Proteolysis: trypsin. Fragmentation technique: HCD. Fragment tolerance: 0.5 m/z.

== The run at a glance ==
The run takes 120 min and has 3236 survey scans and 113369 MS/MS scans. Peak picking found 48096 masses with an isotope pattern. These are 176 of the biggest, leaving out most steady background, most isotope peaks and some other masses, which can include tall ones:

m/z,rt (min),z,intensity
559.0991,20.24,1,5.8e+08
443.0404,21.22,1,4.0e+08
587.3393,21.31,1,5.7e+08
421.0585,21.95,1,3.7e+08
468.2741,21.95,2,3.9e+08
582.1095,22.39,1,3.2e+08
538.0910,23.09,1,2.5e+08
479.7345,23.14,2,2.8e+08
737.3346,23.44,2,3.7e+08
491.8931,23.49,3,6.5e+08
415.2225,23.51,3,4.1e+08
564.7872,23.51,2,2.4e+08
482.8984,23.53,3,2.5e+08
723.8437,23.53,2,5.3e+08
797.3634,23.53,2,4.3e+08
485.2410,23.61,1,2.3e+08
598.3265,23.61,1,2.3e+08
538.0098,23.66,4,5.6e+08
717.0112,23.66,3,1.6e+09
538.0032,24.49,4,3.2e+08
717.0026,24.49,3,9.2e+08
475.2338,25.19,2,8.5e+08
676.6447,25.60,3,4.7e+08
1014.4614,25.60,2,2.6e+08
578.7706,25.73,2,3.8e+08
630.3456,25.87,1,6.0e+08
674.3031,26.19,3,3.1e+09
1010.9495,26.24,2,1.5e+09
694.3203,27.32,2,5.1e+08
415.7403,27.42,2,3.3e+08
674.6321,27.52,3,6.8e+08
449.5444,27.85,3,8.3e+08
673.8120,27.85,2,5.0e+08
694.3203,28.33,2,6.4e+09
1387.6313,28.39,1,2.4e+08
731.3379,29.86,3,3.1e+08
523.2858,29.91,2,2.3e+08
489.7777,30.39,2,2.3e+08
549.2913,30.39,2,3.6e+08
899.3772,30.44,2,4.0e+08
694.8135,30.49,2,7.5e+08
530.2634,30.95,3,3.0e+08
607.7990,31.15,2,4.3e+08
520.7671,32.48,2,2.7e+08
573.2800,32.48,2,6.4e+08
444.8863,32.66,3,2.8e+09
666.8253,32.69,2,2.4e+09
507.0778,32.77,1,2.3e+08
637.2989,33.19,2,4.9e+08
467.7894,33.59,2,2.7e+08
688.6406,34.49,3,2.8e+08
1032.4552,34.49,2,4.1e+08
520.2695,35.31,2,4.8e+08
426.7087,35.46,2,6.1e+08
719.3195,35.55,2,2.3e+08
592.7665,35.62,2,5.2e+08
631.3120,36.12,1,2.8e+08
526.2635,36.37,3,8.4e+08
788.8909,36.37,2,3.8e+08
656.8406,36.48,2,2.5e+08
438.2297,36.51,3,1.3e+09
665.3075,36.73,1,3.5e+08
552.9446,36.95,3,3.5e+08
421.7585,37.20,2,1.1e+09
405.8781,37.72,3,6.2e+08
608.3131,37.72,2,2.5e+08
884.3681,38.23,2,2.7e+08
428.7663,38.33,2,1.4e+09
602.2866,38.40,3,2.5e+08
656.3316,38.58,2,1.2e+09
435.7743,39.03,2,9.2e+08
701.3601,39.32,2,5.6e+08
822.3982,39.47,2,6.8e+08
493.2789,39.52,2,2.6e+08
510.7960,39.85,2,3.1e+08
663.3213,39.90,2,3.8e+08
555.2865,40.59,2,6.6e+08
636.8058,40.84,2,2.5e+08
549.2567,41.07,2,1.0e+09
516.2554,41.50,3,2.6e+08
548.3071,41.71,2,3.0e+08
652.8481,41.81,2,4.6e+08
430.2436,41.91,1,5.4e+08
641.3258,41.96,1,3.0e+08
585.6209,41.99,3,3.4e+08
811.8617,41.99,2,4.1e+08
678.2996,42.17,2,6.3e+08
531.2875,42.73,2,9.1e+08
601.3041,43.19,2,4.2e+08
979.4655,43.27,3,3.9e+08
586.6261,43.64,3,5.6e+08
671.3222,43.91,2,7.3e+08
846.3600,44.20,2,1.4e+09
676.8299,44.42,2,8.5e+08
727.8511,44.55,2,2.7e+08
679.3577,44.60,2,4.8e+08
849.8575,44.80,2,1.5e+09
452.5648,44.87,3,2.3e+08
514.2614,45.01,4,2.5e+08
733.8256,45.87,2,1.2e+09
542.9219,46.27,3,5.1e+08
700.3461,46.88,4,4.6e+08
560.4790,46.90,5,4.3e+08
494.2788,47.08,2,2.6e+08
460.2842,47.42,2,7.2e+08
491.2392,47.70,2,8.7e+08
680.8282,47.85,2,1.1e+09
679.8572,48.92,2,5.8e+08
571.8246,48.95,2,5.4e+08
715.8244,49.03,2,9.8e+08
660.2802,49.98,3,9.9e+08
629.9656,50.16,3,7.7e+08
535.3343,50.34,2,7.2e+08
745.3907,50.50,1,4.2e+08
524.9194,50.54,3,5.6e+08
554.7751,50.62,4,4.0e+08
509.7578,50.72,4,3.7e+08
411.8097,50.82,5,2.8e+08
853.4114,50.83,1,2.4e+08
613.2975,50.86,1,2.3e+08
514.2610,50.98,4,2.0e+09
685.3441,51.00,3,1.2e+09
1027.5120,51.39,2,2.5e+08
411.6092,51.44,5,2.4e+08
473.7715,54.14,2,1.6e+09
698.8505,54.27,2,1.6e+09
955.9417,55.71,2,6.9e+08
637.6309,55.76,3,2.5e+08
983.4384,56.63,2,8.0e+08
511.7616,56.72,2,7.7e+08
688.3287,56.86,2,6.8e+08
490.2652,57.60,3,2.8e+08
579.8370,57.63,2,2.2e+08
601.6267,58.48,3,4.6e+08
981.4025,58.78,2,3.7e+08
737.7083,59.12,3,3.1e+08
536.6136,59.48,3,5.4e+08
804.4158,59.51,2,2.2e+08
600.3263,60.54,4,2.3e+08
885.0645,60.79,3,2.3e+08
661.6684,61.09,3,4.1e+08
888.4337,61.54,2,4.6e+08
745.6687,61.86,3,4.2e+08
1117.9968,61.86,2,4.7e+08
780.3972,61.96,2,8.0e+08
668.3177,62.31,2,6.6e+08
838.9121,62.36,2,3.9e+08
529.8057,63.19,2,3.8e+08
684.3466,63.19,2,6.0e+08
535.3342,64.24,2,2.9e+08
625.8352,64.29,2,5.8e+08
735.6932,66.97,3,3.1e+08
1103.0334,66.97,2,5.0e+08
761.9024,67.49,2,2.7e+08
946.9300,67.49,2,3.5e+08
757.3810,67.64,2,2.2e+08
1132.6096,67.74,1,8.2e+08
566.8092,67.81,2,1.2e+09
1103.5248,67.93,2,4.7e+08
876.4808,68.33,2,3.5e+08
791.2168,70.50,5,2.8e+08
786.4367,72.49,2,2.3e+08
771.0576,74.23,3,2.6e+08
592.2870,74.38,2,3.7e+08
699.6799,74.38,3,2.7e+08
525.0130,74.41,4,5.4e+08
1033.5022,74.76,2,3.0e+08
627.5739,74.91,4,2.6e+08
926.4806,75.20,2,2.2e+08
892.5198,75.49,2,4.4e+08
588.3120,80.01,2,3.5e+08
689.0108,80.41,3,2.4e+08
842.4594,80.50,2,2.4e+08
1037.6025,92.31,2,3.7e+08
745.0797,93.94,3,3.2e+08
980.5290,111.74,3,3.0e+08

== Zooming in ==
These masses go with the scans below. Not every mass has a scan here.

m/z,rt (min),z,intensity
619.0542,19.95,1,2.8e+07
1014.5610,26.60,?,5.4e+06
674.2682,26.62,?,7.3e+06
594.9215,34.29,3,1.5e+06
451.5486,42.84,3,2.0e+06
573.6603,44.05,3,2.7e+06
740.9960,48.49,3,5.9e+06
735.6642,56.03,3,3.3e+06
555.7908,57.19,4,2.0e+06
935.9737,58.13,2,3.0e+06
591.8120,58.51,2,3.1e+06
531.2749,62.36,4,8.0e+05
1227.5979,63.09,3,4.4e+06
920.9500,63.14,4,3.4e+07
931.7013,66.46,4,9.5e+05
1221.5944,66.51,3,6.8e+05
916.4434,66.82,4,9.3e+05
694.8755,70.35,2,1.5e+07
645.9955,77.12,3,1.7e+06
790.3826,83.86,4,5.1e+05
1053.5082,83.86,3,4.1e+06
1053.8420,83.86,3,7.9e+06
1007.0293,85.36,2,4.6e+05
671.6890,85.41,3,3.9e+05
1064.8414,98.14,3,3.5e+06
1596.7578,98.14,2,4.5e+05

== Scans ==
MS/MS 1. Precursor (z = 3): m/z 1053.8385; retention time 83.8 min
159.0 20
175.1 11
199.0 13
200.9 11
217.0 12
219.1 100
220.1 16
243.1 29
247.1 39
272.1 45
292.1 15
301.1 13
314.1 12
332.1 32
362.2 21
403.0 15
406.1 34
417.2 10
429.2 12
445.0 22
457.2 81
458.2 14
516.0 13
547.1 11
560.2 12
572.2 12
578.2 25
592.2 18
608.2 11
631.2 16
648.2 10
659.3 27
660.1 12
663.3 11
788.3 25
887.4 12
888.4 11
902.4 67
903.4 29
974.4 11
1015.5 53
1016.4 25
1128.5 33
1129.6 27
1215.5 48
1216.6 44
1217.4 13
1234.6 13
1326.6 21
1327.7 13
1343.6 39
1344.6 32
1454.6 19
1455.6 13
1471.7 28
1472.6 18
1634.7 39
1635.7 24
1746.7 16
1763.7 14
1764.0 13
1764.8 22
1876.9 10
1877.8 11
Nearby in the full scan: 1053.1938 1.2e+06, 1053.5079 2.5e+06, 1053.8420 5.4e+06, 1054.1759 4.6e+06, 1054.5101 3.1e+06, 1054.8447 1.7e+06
Suggested sequence: FVDTDIWNQYLEYQQSLLNESDGKPR as its M+1 isotope
Reliability: likely, 65%
Could also be: FVDTDIWN[Deamidated]QYLEYQQSLLNESDGKPR (unlikely, 10%); FVDTDIWNQ[Deamidated]YLEYQQSLLNESDGKPR (unlikely, 5%)
Fragment matches, assuming the first: 159.0 [W immonium], 175.1 [y1], 219.1 [a2], 247.1 [b2], 272.1 [y2], 362.2 [b3], 457.2 [y4], 458.2 [y4 M+1], 560.2 [b5-H2O], 572.2 [y5], 578.2 [b5], 608.2 [y11 2+], 659.3 [y6], 660.1 [y6 M+1], 788.3 [y7], 902.4 [y8], 903.4 [y8 M+1], 974.4 [b8-NH3], 1015.5 [y9], 1016.4 [y9 M+1], 1128.5 [y10], 1129.6 [y10 M+1], 1215.5 [y11], 1216.6 [y11 M+1], 1234.6 [y20 2+], 1326.6 [y12-NH3], 1327.7 [y12-NH3 M+1], 1343.6 [y12], 1344.6 [y12 M+1], 1454.6 [y13-NH3], 1455.6 [y13-NH3 M+1], 1471.7 [y13], 1472.6 [y13 M+1], 1634.7 [y14], 1635.7 [y14 M+1], 1763.7 [y15], 1876.9 [y16], 1877.8 [y16 M+1]

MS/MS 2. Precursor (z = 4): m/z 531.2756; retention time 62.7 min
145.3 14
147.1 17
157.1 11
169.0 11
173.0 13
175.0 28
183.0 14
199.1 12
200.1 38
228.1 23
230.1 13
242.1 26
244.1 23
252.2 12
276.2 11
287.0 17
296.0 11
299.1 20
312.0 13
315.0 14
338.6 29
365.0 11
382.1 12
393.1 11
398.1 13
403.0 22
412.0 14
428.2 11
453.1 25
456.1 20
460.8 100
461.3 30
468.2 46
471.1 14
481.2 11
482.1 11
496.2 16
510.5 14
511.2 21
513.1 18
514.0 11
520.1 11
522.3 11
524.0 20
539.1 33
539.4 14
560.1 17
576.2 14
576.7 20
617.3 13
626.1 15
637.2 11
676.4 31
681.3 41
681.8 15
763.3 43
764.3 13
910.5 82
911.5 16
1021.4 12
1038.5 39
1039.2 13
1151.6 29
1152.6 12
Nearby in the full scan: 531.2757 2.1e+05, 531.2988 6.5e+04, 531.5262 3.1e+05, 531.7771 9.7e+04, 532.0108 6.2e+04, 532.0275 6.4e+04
Suggested sequence: GSTADQIAQVLQFSHAGVHR
Reliability: confident, 99%
Could also be: none in contention
Fragment matches: 157.1 [y1-H2O or y2 2+], 175.0 [y1], 228.1 [b3-H2O], 299.1 [b4-H2O], 312.0 [y2], 338.6 [y6 2+], 382.1 [y7 2+], 393.1 [y3-H2O], 468.2 [y4], 539.1 [y5], 560.1 [b6], 576.7 [y10 2+], 676.4 [y6], 763.3 [y7], 764.3 [y7 M+1], 910.5 [y8], 911.5 [y8 M+1], 1021.4 [y9-NH3], 1038.5 [y9], 1151.6 [y10], 1152.6 [y10 M+1]

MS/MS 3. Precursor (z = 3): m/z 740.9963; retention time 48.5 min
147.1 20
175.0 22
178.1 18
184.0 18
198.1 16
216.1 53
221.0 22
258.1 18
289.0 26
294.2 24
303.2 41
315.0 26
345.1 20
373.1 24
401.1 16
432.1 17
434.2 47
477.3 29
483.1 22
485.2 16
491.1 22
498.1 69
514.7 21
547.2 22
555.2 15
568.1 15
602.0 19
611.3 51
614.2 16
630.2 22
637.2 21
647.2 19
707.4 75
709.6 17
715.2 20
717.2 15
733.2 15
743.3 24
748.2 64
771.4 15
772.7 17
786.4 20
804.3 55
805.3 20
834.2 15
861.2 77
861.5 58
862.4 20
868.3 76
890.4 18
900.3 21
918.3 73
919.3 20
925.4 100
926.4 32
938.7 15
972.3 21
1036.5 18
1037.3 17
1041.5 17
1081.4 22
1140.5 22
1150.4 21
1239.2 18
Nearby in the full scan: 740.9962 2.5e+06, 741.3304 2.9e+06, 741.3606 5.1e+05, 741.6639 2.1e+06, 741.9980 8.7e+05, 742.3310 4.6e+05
Suggested sequence: KEDSC[Carbamidomethyl]QLGYSQGPC[Carbamidomethyl]LGM[Oxidation]FK
Reliability: confident, 99%
Could also be: none in contention
Fragment matches: 147.1 [y1], 221.0 [y3 2+], 258.1 [b2], 294.2 [y2], 345.1 [a3], 373.1 [b3], 498.1 [y4], 611.3 [y5], 748.2 [b6], 771.4 [y6], 861.2 [b7], 868.3 [y7], 900.3 [b8-H2O], 918.3 [b8], 919.3 [b8 M+1], 925.4 [y8], 926.4 [y8 M+1], 1081.4 [b9], 1140.5 [y10], 1150.4 [b10-H2O]

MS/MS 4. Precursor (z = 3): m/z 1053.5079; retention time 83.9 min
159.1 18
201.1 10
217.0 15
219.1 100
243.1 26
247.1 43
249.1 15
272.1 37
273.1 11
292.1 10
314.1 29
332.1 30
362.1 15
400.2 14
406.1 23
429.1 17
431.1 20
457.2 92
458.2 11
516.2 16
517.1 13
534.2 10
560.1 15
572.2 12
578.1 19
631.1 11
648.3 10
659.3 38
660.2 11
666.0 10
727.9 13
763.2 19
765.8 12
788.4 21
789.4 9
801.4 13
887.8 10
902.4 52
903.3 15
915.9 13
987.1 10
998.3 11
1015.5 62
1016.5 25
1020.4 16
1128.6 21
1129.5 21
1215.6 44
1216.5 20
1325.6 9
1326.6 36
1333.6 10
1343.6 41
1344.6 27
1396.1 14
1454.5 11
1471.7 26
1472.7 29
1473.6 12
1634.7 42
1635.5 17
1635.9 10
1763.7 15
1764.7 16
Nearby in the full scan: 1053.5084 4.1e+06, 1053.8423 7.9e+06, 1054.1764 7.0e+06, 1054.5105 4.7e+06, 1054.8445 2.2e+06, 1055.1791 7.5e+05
Suggested sequence: FVDTDIWNQYLEYQQSLLNESDGKPR
Reliability: confident, 99%
Could also be: none in contention
Fragment matches: 159.1 [W immonium], 219.1 [a2], 247.1 [b2], 272.1 [y2], 362.1 [b3], 400.2 [y3], 457.2 [y4], 458.2 [y4 M+1], 560.1 [b5-H2O or b9 2+], 572.2 [y5], 578.1 [b5], 659.3 [y6], 660.2 [y6 M+1], 788.4 [y7], 789.4 [y7 M+1], 902.4 [y8], 903.3 [y8 M+1], 1015.5 [y9], 1016.5 [y9 M+1], 1020.4 [y17 2+], 1128.6 [y10], 1129.5 [b18 2+], 1215.6 [y11], 1216.5 [y11 M+1], 1325.6 [y12-H2O], 1326.6 [y12-NH3], 1343.6 [y12], 1344.6 [y12 M+1], 1471.7 [y13], 1472.7 [y13 M+1], 1634.7 [y14], 1763.7 [y15], 1764.7 [y15 M+1]

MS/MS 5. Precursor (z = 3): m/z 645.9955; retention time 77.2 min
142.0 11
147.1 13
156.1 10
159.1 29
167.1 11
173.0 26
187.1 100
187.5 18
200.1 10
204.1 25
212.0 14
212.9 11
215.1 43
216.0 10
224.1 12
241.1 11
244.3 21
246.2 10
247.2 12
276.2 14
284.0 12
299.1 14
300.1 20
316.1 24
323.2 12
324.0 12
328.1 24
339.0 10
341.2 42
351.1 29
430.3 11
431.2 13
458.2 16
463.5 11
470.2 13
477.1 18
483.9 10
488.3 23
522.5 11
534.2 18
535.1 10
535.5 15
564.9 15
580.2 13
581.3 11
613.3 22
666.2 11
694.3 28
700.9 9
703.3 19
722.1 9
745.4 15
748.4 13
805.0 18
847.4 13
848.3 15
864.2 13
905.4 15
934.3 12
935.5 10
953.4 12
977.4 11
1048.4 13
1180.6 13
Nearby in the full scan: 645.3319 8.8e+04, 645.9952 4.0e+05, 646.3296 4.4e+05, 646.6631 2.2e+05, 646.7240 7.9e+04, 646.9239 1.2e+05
Suggested sequence: DVIWELLNHAQEHFGK
Reliability: confident, 99%
Could also be: none in contention
Fragment matches: 147.1 [y1], 159.1 [W immonium], 187.1 [a2], 204.1 [y2], 215.1 [b2], 300.1 [a3], 328.1 [b3], 351.1 [y3], 470.2 [y4-H2O], 477.1 [y8 2+], 488.3 [y4], 534.2 [y9 2+], 745.4 [y6], 805.0 [y13 2+], 953.4 [y8], 1180.6 [y10]

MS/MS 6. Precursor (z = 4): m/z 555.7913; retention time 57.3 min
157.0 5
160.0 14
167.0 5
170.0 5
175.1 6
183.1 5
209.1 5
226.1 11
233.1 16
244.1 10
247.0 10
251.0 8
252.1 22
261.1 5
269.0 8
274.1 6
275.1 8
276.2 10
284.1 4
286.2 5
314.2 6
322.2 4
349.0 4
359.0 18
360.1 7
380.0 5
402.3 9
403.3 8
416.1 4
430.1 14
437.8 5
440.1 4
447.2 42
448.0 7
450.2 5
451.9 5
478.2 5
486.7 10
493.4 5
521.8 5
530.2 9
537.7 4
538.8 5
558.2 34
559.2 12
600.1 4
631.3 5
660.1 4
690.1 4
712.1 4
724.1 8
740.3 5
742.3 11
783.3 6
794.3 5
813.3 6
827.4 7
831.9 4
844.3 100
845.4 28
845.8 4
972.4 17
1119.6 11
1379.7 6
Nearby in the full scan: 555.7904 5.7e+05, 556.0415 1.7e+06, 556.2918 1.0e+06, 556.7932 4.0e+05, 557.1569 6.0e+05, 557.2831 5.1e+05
Suggested sequence: RSDAQPSVFLFKPSDEQLR
Reliability: confident, 99%
Could also be: none in contention
Fragment matches: 157.0 [y1-H2O], 175.1 [y1], 226.1 [b2-H2O], 244.1 [b2], 359.0 [b3], 416.1 [y3], 430.1 [b4], 486.7 [y8 2+], 530.2 [a5], 558.2 [b5], 559.2 [b5 M+1], 742.3 [b7], 783.3 [y13 2+], 813.3 [a8], 827.4 [y7-NH3], 831.9 [y14 2+], 844.3 [y7], 845.4 [y7 M+1], 972.4 [y8], 1119.6 [y9], 1379.7 [y11]

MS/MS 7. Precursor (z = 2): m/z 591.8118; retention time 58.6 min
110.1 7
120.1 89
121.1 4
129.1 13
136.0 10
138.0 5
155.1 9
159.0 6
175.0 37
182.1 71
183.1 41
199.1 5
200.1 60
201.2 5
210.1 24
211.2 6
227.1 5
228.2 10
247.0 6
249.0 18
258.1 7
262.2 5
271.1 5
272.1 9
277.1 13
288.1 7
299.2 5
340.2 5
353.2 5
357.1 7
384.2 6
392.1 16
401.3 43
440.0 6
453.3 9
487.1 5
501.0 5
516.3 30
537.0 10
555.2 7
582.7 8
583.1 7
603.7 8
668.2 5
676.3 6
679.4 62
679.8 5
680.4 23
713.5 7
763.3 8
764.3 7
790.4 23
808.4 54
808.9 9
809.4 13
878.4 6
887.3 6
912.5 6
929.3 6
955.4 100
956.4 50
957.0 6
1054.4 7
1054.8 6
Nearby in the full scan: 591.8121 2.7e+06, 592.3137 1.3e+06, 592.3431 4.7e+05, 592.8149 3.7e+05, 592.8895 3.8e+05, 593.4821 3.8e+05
Suggested sequence: QVFEYDLIR
Reliability: confident, 99%
Could also be: none in contention
Fragment matches: 120.1 [F immonium], 136.0 [Y immonium], 175.0 [y1], 200.1 [a2], 210.1 [b2-H2O], 228.2 [b2], 271.1 [y2-NH3], 288.1 [y2], 340.2 [y5 2+], 357.1 [b3-H2O], 384.2 [y3-NH3], 401.3 [y3], 487.1 [b4-NH3], 516.3 [y4], 679.4 [y5], 790.4 [y6-H2O], 808.4 [y6], 878.4 [b7-NH3], 955.4 [y7], 956.4 [y7 M+1]

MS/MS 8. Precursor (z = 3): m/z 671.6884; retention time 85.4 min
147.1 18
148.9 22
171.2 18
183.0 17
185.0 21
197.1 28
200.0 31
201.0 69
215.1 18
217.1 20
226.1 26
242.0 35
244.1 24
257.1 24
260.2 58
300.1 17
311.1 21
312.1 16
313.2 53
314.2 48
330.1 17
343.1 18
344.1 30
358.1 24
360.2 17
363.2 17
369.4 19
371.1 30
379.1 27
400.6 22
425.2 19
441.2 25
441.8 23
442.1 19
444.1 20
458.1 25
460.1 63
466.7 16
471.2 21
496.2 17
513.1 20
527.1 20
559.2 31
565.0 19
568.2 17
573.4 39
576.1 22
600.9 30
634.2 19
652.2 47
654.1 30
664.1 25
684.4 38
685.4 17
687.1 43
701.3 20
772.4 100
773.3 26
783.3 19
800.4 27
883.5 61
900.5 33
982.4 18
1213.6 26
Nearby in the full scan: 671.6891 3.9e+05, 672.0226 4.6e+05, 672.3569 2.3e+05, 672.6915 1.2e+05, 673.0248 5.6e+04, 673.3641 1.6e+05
Suggested sequence: TDLNDQIAELQAQIAELK
Reliability: confident, 99%
Could also be: none in contention
Fragment matches: 147.1 [y1], 217.1 [b2], 242.0 [y2-H2O], 260.2 [y2], 330.1 [b3], 444.1 [b4], 460.1 [y4], 559.2 [b5], 573.4 [y5], 664.1 [y12 2+], 687.1 [b6], 701.3 [y6], 772.4 [y7], 773.3 [y7 M+1], 783.3 [b7-NH3], 800.4 [b7], 900.5 [y8], 982.4 [b9-H2O], 1213.6 [y11]

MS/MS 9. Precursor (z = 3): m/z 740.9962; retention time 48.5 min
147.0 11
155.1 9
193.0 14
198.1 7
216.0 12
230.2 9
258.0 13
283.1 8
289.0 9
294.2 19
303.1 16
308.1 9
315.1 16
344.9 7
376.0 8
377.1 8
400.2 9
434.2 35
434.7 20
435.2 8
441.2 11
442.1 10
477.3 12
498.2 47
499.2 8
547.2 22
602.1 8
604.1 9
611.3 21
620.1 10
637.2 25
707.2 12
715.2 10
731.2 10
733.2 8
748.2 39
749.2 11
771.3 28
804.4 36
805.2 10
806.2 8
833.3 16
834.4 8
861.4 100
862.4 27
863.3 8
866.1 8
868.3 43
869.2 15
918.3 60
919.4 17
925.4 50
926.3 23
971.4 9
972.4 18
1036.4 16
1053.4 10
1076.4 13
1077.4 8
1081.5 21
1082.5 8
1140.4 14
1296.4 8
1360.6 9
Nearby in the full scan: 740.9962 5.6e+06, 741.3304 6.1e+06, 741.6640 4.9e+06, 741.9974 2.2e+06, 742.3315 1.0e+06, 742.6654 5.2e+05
Same precursor as scan 3 and at about the same time. Recurring here: scan 3's y1, y2, y4, y5, y6, y7, y8 and y10.
Suggested sequence: KEDSC[Carbamidomethyl]QLGYSQGPC[Carbamidomethyl]LGM[Oxidation]FK
Reliability: confident, 99%
Could also be: none in contention
Fragment matches: 147.0 [y1], 230.2 [a2], 258.0 [b2], 294.2 [y2], 434.7 [y7 2+], 441.2 [y3], 498.2 [y4], 499.2 [y4 M+1], 611.3 [y5], 620.1 [b5], 731.2 [b6-NH3], 748.2 [b6], 749.2 [b6 M+1], 771.3 [y6], 861.4 [b7], 868.3 [y7], 869.2 [y7 M+1], 918.3 [b8], 919.4 [b8 M+1], 925.4 [y8], 926.3 [y8 M+1], 1053.4 [y9], 1081.5 [b9], 1082.5 [b9 M+1], 1140.4 [y10], 1296.4 [b11], 1360.6 [y12]

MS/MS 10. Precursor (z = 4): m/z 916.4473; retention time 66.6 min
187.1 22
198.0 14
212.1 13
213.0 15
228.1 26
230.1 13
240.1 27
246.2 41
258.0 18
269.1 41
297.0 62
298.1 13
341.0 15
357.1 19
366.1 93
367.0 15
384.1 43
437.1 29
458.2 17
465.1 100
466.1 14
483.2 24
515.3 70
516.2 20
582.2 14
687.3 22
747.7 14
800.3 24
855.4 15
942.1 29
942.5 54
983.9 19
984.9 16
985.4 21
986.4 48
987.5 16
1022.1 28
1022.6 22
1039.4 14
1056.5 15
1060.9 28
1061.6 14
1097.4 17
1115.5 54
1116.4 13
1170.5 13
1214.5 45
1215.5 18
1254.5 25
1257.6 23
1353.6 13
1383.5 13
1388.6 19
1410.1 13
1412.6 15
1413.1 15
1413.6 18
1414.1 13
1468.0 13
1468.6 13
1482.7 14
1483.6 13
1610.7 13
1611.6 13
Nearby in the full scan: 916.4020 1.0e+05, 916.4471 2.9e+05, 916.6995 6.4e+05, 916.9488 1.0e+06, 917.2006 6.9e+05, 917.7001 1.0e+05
Suggested sequence: none found

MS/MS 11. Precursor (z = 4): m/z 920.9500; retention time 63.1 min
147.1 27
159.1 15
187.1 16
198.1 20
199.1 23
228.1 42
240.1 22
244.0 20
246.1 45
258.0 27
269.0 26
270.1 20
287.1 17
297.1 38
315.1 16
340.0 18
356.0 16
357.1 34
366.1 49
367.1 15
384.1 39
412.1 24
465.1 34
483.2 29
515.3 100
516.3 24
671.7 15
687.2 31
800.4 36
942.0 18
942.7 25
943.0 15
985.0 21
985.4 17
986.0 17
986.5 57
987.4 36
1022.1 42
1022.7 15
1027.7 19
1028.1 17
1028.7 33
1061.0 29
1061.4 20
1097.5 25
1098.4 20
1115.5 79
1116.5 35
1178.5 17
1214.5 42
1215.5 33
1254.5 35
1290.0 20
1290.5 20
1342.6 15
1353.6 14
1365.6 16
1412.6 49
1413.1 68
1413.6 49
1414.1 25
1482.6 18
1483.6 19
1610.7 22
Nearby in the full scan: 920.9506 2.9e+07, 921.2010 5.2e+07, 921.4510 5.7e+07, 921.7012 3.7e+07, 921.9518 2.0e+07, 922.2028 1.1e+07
Suggested sequence: EGGASVVQEPELEGSRQELDVEKVEGELGDGPDVK
Reliability: confident, 99%
Could also be: none in contention
Fragment matches: 147.1 [y1], 159.1 [a2], 187.1 [b2], 228.1 [y2-H2O], 244.0 [b3], 246.1 [y2], 258.0 [y5 2+], 287.1 [a4], 297.1 [b4-H2O], 315.1 [b4], 384.1 [b5-H2O], 465.1 [y9 2+], 483.2 [b6-H2O], 515.3 [y5], 516.3 [y5 M+1], 687.2 [y7], 800.4 [y8], 942.0 [b18 2+], 985.4 [y27 3+], 986.5 [y10], 987.4 [y10 M+1], 1028.1 [y28 3+], 1028.7 [y19 2+], 1061.0 [y29 3+], 1115.5 [y11], 1116.5 [y11 M+1], 1178.5 [y22 2+ or b12-H2O], 1214.5 [y12], 1215.5 [y12 M+1], 1342.6 [y13], 1365.6 [b14-NH3], 1413.1 [y26 2+]

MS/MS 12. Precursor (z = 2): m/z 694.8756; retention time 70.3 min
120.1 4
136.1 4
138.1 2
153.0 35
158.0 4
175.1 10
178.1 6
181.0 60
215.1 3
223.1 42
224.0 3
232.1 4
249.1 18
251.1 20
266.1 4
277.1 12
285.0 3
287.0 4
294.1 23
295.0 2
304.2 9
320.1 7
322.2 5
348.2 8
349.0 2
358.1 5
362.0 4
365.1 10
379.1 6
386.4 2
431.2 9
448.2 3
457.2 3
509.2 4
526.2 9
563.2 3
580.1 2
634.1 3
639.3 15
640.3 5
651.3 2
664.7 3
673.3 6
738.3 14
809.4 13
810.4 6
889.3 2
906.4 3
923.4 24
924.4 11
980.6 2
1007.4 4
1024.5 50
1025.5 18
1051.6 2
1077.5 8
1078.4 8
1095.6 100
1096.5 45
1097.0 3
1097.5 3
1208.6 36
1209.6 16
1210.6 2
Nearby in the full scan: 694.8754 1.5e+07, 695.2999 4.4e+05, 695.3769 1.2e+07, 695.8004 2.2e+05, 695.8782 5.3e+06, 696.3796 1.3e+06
Suggested sequence: [Carbamyl]-HIATNAVLFFGR
Reliability: probable, 85%
Could also be: none in contention
Fragment matches: 120.1 [F immonium], 153.0 [a1], 158.0 [y1-NH3], 175.1 [y1], 181.0 [b1], 215.1 [y2-NH3], 232.1 [y2], 266.1 [a2], 277.1 [b2-NH3], 294.1 [b2], 348.2 [b3-NH3], 362.0 [y3-NH3], 365.1 [b3], 379.1 [y3], 448.2 [b4-H2O], 509.2 [y4-NH3], 526.2 [y4], 563.2 [b5-NH3], 580.1 [b5], 634.1 [b6-NH3], 639.3 [y5], 640.3 [y5 M+1], 651.3 [b6], 738.3 [y6], 809.4 [y7], 810.4 [y7 M+1], 906.4 [y8-NH3], 923.4 [y8], 924.4 [y8 M+1], 1007.4 [y9-NH3], 1024.5 [y9], 1025.5 [y9 M+1], 1077.5 [y10-H2O], 1095.6 [y10], 1096.5 [y10 M+1], 1208.6 [y11], 1209.6 [y11 M+1]

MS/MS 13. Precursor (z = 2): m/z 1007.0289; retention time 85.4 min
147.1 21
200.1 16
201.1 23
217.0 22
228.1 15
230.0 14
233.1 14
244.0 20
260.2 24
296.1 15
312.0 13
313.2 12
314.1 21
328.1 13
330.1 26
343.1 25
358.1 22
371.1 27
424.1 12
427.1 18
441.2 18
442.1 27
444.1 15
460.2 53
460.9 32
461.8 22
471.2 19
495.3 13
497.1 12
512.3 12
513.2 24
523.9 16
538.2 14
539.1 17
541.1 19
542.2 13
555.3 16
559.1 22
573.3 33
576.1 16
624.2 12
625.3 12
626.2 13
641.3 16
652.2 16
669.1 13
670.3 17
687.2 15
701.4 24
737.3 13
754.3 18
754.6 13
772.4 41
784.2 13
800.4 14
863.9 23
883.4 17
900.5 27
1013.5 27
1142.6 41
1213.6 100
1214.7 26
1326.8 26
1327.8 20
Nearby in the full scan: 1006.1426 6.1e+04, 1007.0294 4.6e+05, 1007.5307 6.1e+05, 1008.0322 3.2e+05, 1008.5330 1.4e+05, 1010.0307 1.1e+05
The same neutral mass as scan 8, in a different charge state and at about the same time. Shared peaks include scan 8's y1, y2, y4, y5, y6, y7, y8 and y11.
Suggested sequence: TDLNDQIAELQAQIAELK
Reliability: confident, 99%
Could also be: none in contention
Fragment matches: 147.1 [y1], 217.0 [b2], 260.2 [y2], 330.1 [b3], 427.1 [b4-NH3], 444.1 [b4], 460.2 [y4], 541.1 [b5-H2O], 555.3 [y5-H2O], 559.1 [b5], 573.3 [y5], 670.3 [b6-NH3], 687.2 [b6], 701.4 [y6], 772.4 [y7], 800.4 [b7], 900.5 [y8], 1013.5 [y9], 1142.6 [y10], 1213.6 [y11], 1214.7 [y11 M+1], 1326.8 [y12], 1327.8 [y12 M+1]

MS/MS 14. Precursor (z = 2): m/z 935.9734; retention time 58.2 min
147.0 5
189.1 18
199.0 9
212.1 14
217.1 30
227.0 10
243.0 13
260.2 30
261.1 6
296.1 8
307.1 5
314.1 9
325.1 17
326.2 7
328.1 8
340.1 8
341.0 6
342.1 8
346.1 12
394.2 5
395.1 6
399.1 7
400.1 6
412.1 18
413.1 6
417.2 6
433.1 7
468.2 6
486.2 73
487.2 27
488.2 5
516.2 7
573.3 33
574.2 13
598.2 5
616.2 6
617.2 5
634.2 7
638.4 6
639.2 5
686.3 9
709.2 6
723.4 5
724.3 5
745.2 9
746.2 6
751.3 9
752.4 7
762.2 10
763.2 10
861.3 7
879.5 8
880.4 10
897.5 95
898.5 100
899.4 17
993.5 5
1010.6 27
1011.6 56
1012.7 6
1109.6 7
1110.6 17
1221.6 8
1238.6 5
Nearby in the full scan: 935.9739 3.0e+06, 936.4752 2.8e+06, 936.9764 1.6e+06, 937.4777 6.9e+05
Suggested sequence: SEESSNQVLPNLSPELK
Reliability: confident, 99%
Could also be: none in contention
Fragment matches: 147.0 [y1], 189.1 [a2], 199.0 [b2-H2O], 217.1 [b2], 260.2 [y2], 328.1 [b3-H2O], 346.1 [b3], 433.1 [b4], 468.2 [y4-H2O], 486.2 [y4], 487.2 [y4 M+1], 573.3 [y5], 574.2 [y5 M+1], 616.2 [b6-H2O], 634.2 [b6], 686.3 [y6], 745.2 [b7-NH3], 762.2 [b7], 861.3 [b8], 879.5 [y8-H2O], 880.4 [y8-NH3], 897.5 [y8], 993.5 [y9-NH3], 1010.6 [y9], 1109.6 [y10]

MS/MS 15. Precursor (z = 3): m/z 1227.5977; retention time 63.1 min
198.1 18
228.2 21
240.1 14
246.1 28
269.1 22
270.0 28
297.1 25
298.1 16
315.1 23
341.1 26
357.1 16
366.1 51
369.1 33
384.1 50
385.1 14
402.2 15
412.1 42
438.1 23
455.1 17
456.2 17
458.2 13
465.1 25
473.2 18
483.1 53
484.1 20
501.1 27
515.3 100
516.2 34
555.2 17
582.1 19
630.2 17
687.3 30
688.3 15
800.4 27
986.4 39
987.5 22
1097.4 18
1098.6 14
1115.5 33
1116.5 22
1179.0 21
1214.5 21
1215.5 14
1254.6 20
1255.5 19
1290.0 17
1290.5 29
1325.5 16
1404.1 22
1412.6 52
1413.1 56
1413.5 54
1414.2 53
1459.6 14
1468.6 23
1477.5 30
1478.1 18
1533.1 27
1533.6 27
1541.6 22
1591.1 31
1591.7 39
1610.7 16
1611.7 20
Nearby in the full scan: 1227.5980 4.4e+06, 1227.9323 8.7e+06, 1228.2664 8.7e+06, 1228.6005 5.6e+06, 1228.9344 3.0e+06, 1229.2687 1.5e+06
Same neutral mass as scan 11, in a different charge state and at about the same time. The peaks in common include scan 11's y2, y5, y7, y8, y10, y11, y12 and y26 2+.
Suggested sequence: EGGASVVQEPELEGSRQELDVEKVEGELGDGPDVK
Reliability: confident, 99%
Could also be: none in contention
Fragment matches: 228.2 [y2-H2O], 246.1 [y2], 297.1 [b4-H2O], 315.1 [b4], 384.1 [b5-H2O], 385.1 [b5-H2O M+1], 402.2 [b5], 458.2 [y4], 473.2 [a6], 483.1 [b6-H2O], 484.1 [b6-H2O M+1], 501.1 [b6], 515.3 [y5], 516.2 [y5 M+1], 630.2 [y6], 687.3 [y7], 688.3 [y7 M+1], 800.4 [y8], 986.4 [y10], 987.5 [y10 M+1], 1115.5 [y11], 1116.5 [y11 M+1], 1214.5 [y12], 1215.5 [y12 M+1], 1325.5 [b13], 1413.1 [y26 2+], 1477.5 [y27 2+], 1541.6 [y28 2+], 1591.1 [y29 2+]

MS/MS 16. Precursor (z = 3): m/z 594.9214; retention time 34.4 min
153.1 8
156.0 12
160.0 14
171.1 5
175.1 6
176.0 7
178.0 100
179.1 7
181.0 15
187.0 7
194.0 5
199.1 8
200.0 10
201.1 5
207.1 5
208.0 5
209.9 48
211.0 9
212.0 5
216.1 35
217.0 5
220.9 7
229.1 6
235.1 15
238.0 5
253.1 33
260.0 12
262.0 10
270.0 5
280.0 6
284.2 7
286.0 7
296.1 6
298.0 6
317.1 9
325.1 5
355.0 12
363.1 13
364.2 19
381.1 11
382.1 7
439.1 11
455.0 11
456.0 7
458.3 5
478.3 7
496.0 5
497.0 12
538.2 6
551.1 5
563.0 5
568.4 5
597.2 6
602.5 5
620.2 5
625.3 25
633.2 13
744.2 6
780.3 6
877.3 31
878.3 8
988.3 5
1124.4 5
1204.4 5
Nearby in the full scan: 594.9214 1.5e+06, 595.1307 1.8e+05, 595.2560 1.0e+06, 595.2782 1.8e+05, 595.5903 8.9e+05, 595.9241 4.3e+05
Suggested sequence: SQTNLDSC[Carbamidomethyl]PFHDQPH
Reliability: confident, 99%
Could also be: none in contention
Fragment matches: 156.0 [y1], 199.1 [b2-NH3], 216.1 [b2], 235.1 [y2-H2O], 253.1 [y2], 317.1 [b3], 363.1 [y3-H2O], 364.2 [y3-NH3], 381.1 [y3], 439.1 [y7 2+], 496.0 [y4], 620.2 [y10 2+], 633.2 [y5], 780.3 [y6], 877.3 [y7], 878.3 [y7 M+1], 1124.4 [y9]

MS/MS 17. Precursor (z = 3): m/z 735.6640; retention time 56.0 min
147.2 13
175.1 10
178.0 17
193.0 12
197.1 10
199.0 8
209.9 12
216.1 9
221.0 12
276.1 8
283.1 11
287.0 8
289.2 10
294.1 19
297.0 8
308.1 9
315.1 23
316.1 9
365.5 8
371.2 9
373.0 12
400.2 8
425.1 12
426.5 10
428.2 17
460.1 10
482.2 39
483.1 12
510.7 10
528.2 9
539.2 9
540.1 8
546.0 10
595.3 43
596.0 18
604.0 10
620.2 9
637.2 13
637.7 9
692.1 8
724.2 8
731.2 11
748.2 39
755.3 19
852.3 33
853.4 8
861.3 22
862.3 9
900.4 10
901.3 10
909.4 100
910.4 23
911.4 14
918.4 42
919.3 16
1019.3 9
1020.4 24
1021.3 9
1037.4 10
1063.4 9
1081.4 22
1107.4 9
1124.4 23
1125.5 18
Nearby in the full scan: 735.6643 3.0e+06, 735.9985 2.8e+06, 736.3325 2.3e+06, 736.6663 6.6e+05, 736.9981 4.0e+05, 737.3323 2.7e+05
Compared with scan 9, the neutral mass is about 16.00 Da lighter. The peaks in common include scan 9's b5, b6, b7, b8, b9, y1 and y2. Moved by the same mass: scan 9's y3 to 425.1, y4 to 482.2, y5 to 595.3, y6 to 755.3, y7 to 852.3.
Suggested sequence: KEDSC[Carbamidomethyl]QLGYSQGPC[Carbamidomethyl]LGMFK
Reliability: confident, 99%
Could also be: none in contention
Fragment matches: 147.2 [y1], 276.1 [y2-H2O], 294.1 [y2], 425.1 [y3], 460.1 [b4], 482.2 [y4], 483.1 [y4 M+1], 595.3 [y5], 620.2 [b5], 731.2 [b6-NH3], 748.2 [b6], 755.3 [y6], 852.3 [y7], 853.4 [y7 M+1], 861.3 [b7], 900.4 [b8-H2O], 909.4 [y8], 910.4 [y8 M+1], 918.4 [b8], 919.3 [b8 M+1], 1020.4 [y9-NH3], 1021.3 [y9-NH3 M+1], 1037.4 [y9], 1063.4 [b9-H2O], 1081.4 [b9], 1107.4 [y10-NH3], 1124.4 [y10], 1125.5 [y10 M+1]

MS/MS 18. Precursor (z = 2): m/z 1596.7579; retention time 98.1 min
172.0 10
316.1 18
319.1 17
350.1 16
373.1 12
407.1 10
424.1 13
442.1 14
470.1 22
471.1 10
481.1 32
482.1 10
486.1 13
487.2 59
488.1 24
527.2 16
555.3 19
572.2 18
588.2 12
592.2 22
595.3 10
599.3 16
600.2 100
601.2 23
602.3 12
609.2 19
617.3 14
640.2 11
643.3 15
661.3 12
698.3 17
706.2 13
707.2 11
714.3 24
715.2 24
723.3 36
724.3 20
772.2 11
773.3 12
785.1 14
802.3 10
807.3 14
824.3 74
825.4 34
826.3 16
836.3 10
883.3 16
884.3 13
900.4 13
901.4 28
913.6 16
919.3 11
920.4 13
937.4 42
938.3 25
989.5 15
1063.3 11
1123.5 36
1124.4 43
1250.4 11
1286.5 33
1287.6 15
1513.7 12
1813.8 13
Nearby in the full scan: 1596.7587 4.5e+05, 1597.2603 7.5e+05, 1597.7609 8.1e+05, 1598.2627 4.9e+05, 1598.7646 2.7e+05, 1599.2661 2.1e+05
Suggested sequence: QGFGNIDGEYWLGLENIYWLTNQGNYK
Reliability: probable, 90%
Could also be: none in contention
Fragment matches: 316.1 [b3-NH3], 373.1 [b4-NH3], 407.1 [y3-NH3], 424.1 [y3], 481.1 [y4], 482.1 [y4 M+1], 486.1 [b5-H2O], 487.2 [b5-NH3], 488.1 [b5-NH3 M+1], 592.2 [y5-NH3], 599.3 [b6-H2O], 600.2 [b6-NH3], 601.2 [b6-NH3 M+1], 609.2 [y5], 617.3 [b6], 706.2 [y6-NH3], 714.3 [b7-H2O], 723.3 [y6], 724.3 [y6 M+1], 772.2 [b8-NH3], 807.3 [y7-NH3], 824.3 [y7], 825.4 [y7 M+1], 900.4 [b9-H2O], 901.4 [b9-NH3], 920.4 [y8-NH3], 937.4 [y8], 938.3 [y8 M+1], 1063.3 [b10-H2O], 1123.5 [y9], 1250.4 [b11-NH3], 1286.5 [y10], 1287.6 [y10 M+1], 1513.7 [y12]

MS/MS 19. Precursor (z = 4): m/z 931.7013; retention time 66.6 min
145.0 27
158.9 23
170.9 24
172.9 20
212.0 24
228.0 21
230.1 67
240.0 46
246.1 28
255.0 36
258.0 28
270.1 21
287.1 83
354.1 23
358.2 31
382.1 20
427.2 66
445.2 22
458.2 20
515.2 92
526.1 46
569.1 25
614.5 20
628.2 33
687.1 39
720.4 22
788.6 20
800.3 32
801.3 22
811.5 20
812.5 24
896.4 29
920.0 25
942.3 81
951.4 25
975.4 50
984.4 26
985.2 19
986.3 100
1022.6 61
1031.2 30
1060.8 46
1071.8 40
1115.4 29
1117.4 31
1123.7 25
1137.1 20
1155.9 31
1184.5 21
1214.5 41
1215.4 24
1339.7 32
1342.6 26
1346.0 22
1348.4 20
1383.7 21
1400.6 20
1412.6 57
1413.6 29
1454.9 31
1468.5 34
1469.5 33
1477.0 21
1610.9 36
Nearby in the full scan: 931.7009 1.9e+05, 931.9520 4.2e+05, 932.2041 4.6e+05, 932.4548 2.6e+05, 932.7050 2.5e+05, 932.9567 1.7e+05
Against scan 15, the neutral mass is about 43.00 Da heavier. The peaks in common include that scan's y4, y5, y7, y8, y10, y11, y12 and y27 2+. Moved by the same mass: that scan's b4 to 358.2, b5 to 445.2.
Suggested sequence: [Carbamyl]-EGGASVVQEPELEGSRQELDVEKVEGELGDGPDVK
Reliability: probable, 90%
Could also be: none in contention
Fragment matches: 145.0 [a1], 172.9 [b1], 212.0 [b2-H2O], 228.0 [y2-H2O], 230.1 [b2], 246.1 [y2], 258.0 [y5 2+], 287.1 [b3], 358.2 [b4], 427.2 [b5-H2O], 445.2 [b5], 458.2 [y4], 515.2 [y5], 526.1 [b6-H2O], 687.1 [y7], 800.3 [y8], 942.3 [y26 3+], 975.4 [b27 3+], 986.3 [y10], 1060.8 [y29 3+], 1115.4 [y11], 1214.5 [y12], 1215.4 [y12 M+1], 1342.6 [y13], 1412.6 [y26 2+], 1477.0 [y27 2+]

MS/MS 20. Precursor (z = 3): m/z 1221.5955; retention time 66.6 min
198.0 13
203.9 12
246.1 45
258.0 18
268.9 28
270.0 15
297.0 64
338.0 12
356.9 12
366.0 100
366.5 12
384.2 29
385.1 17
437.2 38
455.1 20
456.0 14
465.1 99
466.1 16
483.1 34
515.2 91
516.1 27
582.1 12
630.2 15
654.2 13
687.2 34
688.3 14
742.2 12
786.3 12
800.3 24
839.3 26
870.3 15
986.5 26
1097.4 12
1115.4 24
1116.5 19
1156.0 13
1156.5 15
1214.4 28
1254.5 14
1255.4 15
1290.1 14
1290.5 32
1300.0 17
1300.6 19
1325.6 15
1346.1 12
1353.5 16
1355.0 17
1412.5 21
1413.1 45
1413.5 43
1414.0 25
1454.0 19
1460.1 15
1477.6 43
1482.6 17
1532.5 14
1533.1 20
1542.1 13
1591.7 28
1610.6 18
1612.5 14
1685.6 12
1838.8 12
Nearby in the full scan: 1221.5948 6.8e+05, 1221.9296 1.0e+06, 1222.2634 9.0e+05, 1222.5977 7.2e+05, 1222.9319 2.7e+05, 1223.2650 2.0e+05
Suggested sequence: E[Dehydrated]GGASVVQEPELEGSRQELDVEKVEGELGDGPDVK
Reliability: possible, 45%
Could also be: EGGAS[Dehydrated]VVQEPELEGSRQELDVEKVEGELGDGPDVK (unlikely, 30%)
Fragment matches, assuming the first: 198.0 [a3], 246.1 [y2], 258.0 [y5 2+], 297.0 [b4], 366.0 [b5-H2O], 455.1 [a6], 465.1 [b6-H2O or y9 2+], 483.1 [b6], 515.2 [y5], 516.1 [y5 M+1], 582.1 [b7], 630.2 [y6], 654.2 [b13 2+], 687.2 [y7], 688.3 [y7 M+1], 800.3 [y8], 839.3 [b9], 1097.4 [y11-H2O or y20-H2O 2+], 1115.4 [y11], 1116.5 [y11 M+1], 1214.4 [y12], 1290.5 [y24-H2O 2+ or b13-NH3], 1300.0 [y24 2+], 1325.6 [y13-NH3], 1355.0 [y25-H2O 2+], 1413.1 [y26 2+], 1477.6 [y27 2+], 1685.6 [y16]

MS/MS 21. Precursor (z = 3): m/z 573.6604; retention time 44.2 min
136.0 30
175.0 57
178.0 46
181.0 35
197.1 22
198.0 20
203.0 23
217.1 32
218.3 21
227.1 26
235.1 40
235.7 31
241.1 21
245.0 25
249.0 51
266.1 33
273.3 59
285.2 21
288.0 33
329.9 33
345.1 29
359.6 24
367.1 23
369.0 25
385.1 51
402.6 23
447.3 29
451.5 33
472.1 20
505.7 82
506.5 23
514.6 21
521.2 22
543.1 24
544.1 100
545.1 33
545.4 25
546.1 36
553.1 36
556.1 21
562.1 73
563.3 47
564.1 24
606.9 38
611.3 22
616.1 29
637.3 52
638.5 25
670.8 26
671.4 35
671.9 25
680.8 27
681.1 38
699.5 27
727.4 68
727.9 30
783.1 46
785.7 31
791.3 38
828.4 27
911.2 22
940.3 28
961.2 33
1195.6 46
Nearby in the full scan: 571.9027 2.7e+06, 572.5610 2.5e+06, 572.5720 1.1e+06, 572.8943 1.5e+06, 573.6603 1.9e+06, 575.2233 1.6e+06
Suggested sequence: HQLQSDGSLVIRPLR
Reliability: confident, 99%
Could also be: none in contention
Fragment matches: 175.0 [y1], 266.1 [b2], 288.0 [y2], 367.1 [y3-H2O], 385.1 [y3], 505.7 [y9 2+], 606.9 [y11 2+], 670.8 [y12 2+], 727.4 [y13 2+], 791.3 [y14 2+]

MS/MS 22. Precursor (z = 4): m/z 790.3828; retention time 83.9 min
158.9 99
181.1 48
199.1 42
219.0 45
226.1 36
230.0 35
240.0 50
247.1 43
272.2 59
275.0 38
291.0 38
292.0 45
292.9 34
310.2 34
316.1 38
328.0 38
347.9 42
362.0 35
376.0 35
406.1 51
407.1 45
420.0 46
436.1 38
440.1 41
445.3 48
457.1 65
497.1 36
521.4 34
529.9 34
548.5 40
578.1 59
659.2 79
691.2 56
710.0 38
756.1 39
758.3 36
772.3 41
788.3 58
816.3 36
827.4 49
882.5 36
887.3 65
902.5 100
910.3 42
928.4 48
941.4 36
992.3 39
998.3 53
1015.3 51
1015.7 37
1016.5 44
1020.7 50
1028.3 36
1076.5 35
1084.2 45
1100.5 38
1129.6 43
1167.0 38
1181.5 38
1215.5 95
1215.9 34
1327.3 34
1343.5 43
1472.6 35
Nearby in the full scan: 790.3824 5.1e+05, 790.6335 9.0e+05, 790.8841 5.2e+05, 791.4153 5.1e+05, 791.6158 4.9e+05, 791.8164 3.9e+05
Same neutral mass as scan 4, at another charge and at about the same time. Recurring here: scan 4's y4, y6, y7, y8, y9, y11, y12 and y17 2+.
Suggested sequence: FVDTDIWNQYLEYQQSLLNESDGKPR
Reliability: confident, 99%
Could also be: none in contention
Fragment matches: 158.9 [W immonium], 219.0 [a2], 247.1 [b2], 272.2 [y2], 362.0 [b3], 457.1 [y4], 578.1 [b5], 659.2 [y6], 691.2 [b6], 788.3 [y7], 882.5 [y15 2+], 902.5 [y8], 1015.3 [y9], 1020.7 [y17 2+], 1215.5 [y11], 1343.5 [y12]

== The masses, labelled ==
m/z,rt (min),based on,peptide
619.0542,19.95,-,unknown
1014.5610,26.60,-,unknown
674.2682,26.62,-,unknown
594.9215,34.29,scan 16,SQTNLDSC[Carbamidomethyl]PFHDQPH
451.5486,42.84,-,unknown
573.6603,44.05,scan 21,HQLQSDGSLVIRPLR
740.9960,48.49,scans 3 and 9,KEDSC[Carbamidomethyl]QLGYSQGPC[Carbamidomethyl]LGM[Oxidation]FK
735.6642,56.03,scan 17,KEDSC[Carbamidomethyl]QLGYSQGPC[Carbamidomethyl]LGMFK
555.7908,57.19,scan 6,RSDAQPSVFLFKPSDEQLR
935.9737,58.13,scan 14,SEESSNQVLPNLSPELK
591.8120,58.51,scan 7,QVFEYDLIR
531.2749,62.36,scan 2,GSTADQIAQVLQFSHAGVHR
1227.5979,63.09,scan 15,EGGASVVQEPELEGSRQELDVEKVEGELGDGPDVK
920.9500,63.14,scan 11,EGGASVVQEPELEGSRQELDVEKVEGELGDGPDVK
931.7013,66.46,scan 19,[Carbamyl]-EGGASVVQEPELEGSRQELDVEKVEGELGDGPDVK
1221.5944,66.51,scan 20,E[Dehydrated]GGASVVQEPELEGSRQELDVEKVEGELGDGPDVK (only a guess)
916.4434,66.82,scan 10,unknown
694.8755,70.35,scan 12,[Carbamyl]-HIATNAVLFFGR
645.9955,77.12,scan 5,DVIWELLNHAQEHFGK
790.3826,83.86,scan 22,FVDTDIWNQYLEYQQSLLNESDGKPR
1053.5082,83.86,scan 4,FVDTDIWNQYLEYQQSLLNESDGKPR
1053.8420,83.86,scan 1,FVDTDIWNQYLEYQQSLLNESDGKPR as its M+1 isotope (modification uncertain)
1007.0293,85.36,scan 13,TDLNDQIAELQAQIAELK
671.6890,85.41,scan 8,TDLNDQIAELQAQIAELK
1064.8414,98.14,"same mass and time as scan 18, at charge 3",QGFGNIDGEYWLGLENIYWLTNQGNYK
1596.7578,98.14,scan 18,QGFGNIDGEYWLGLENIYWLTNQGNYK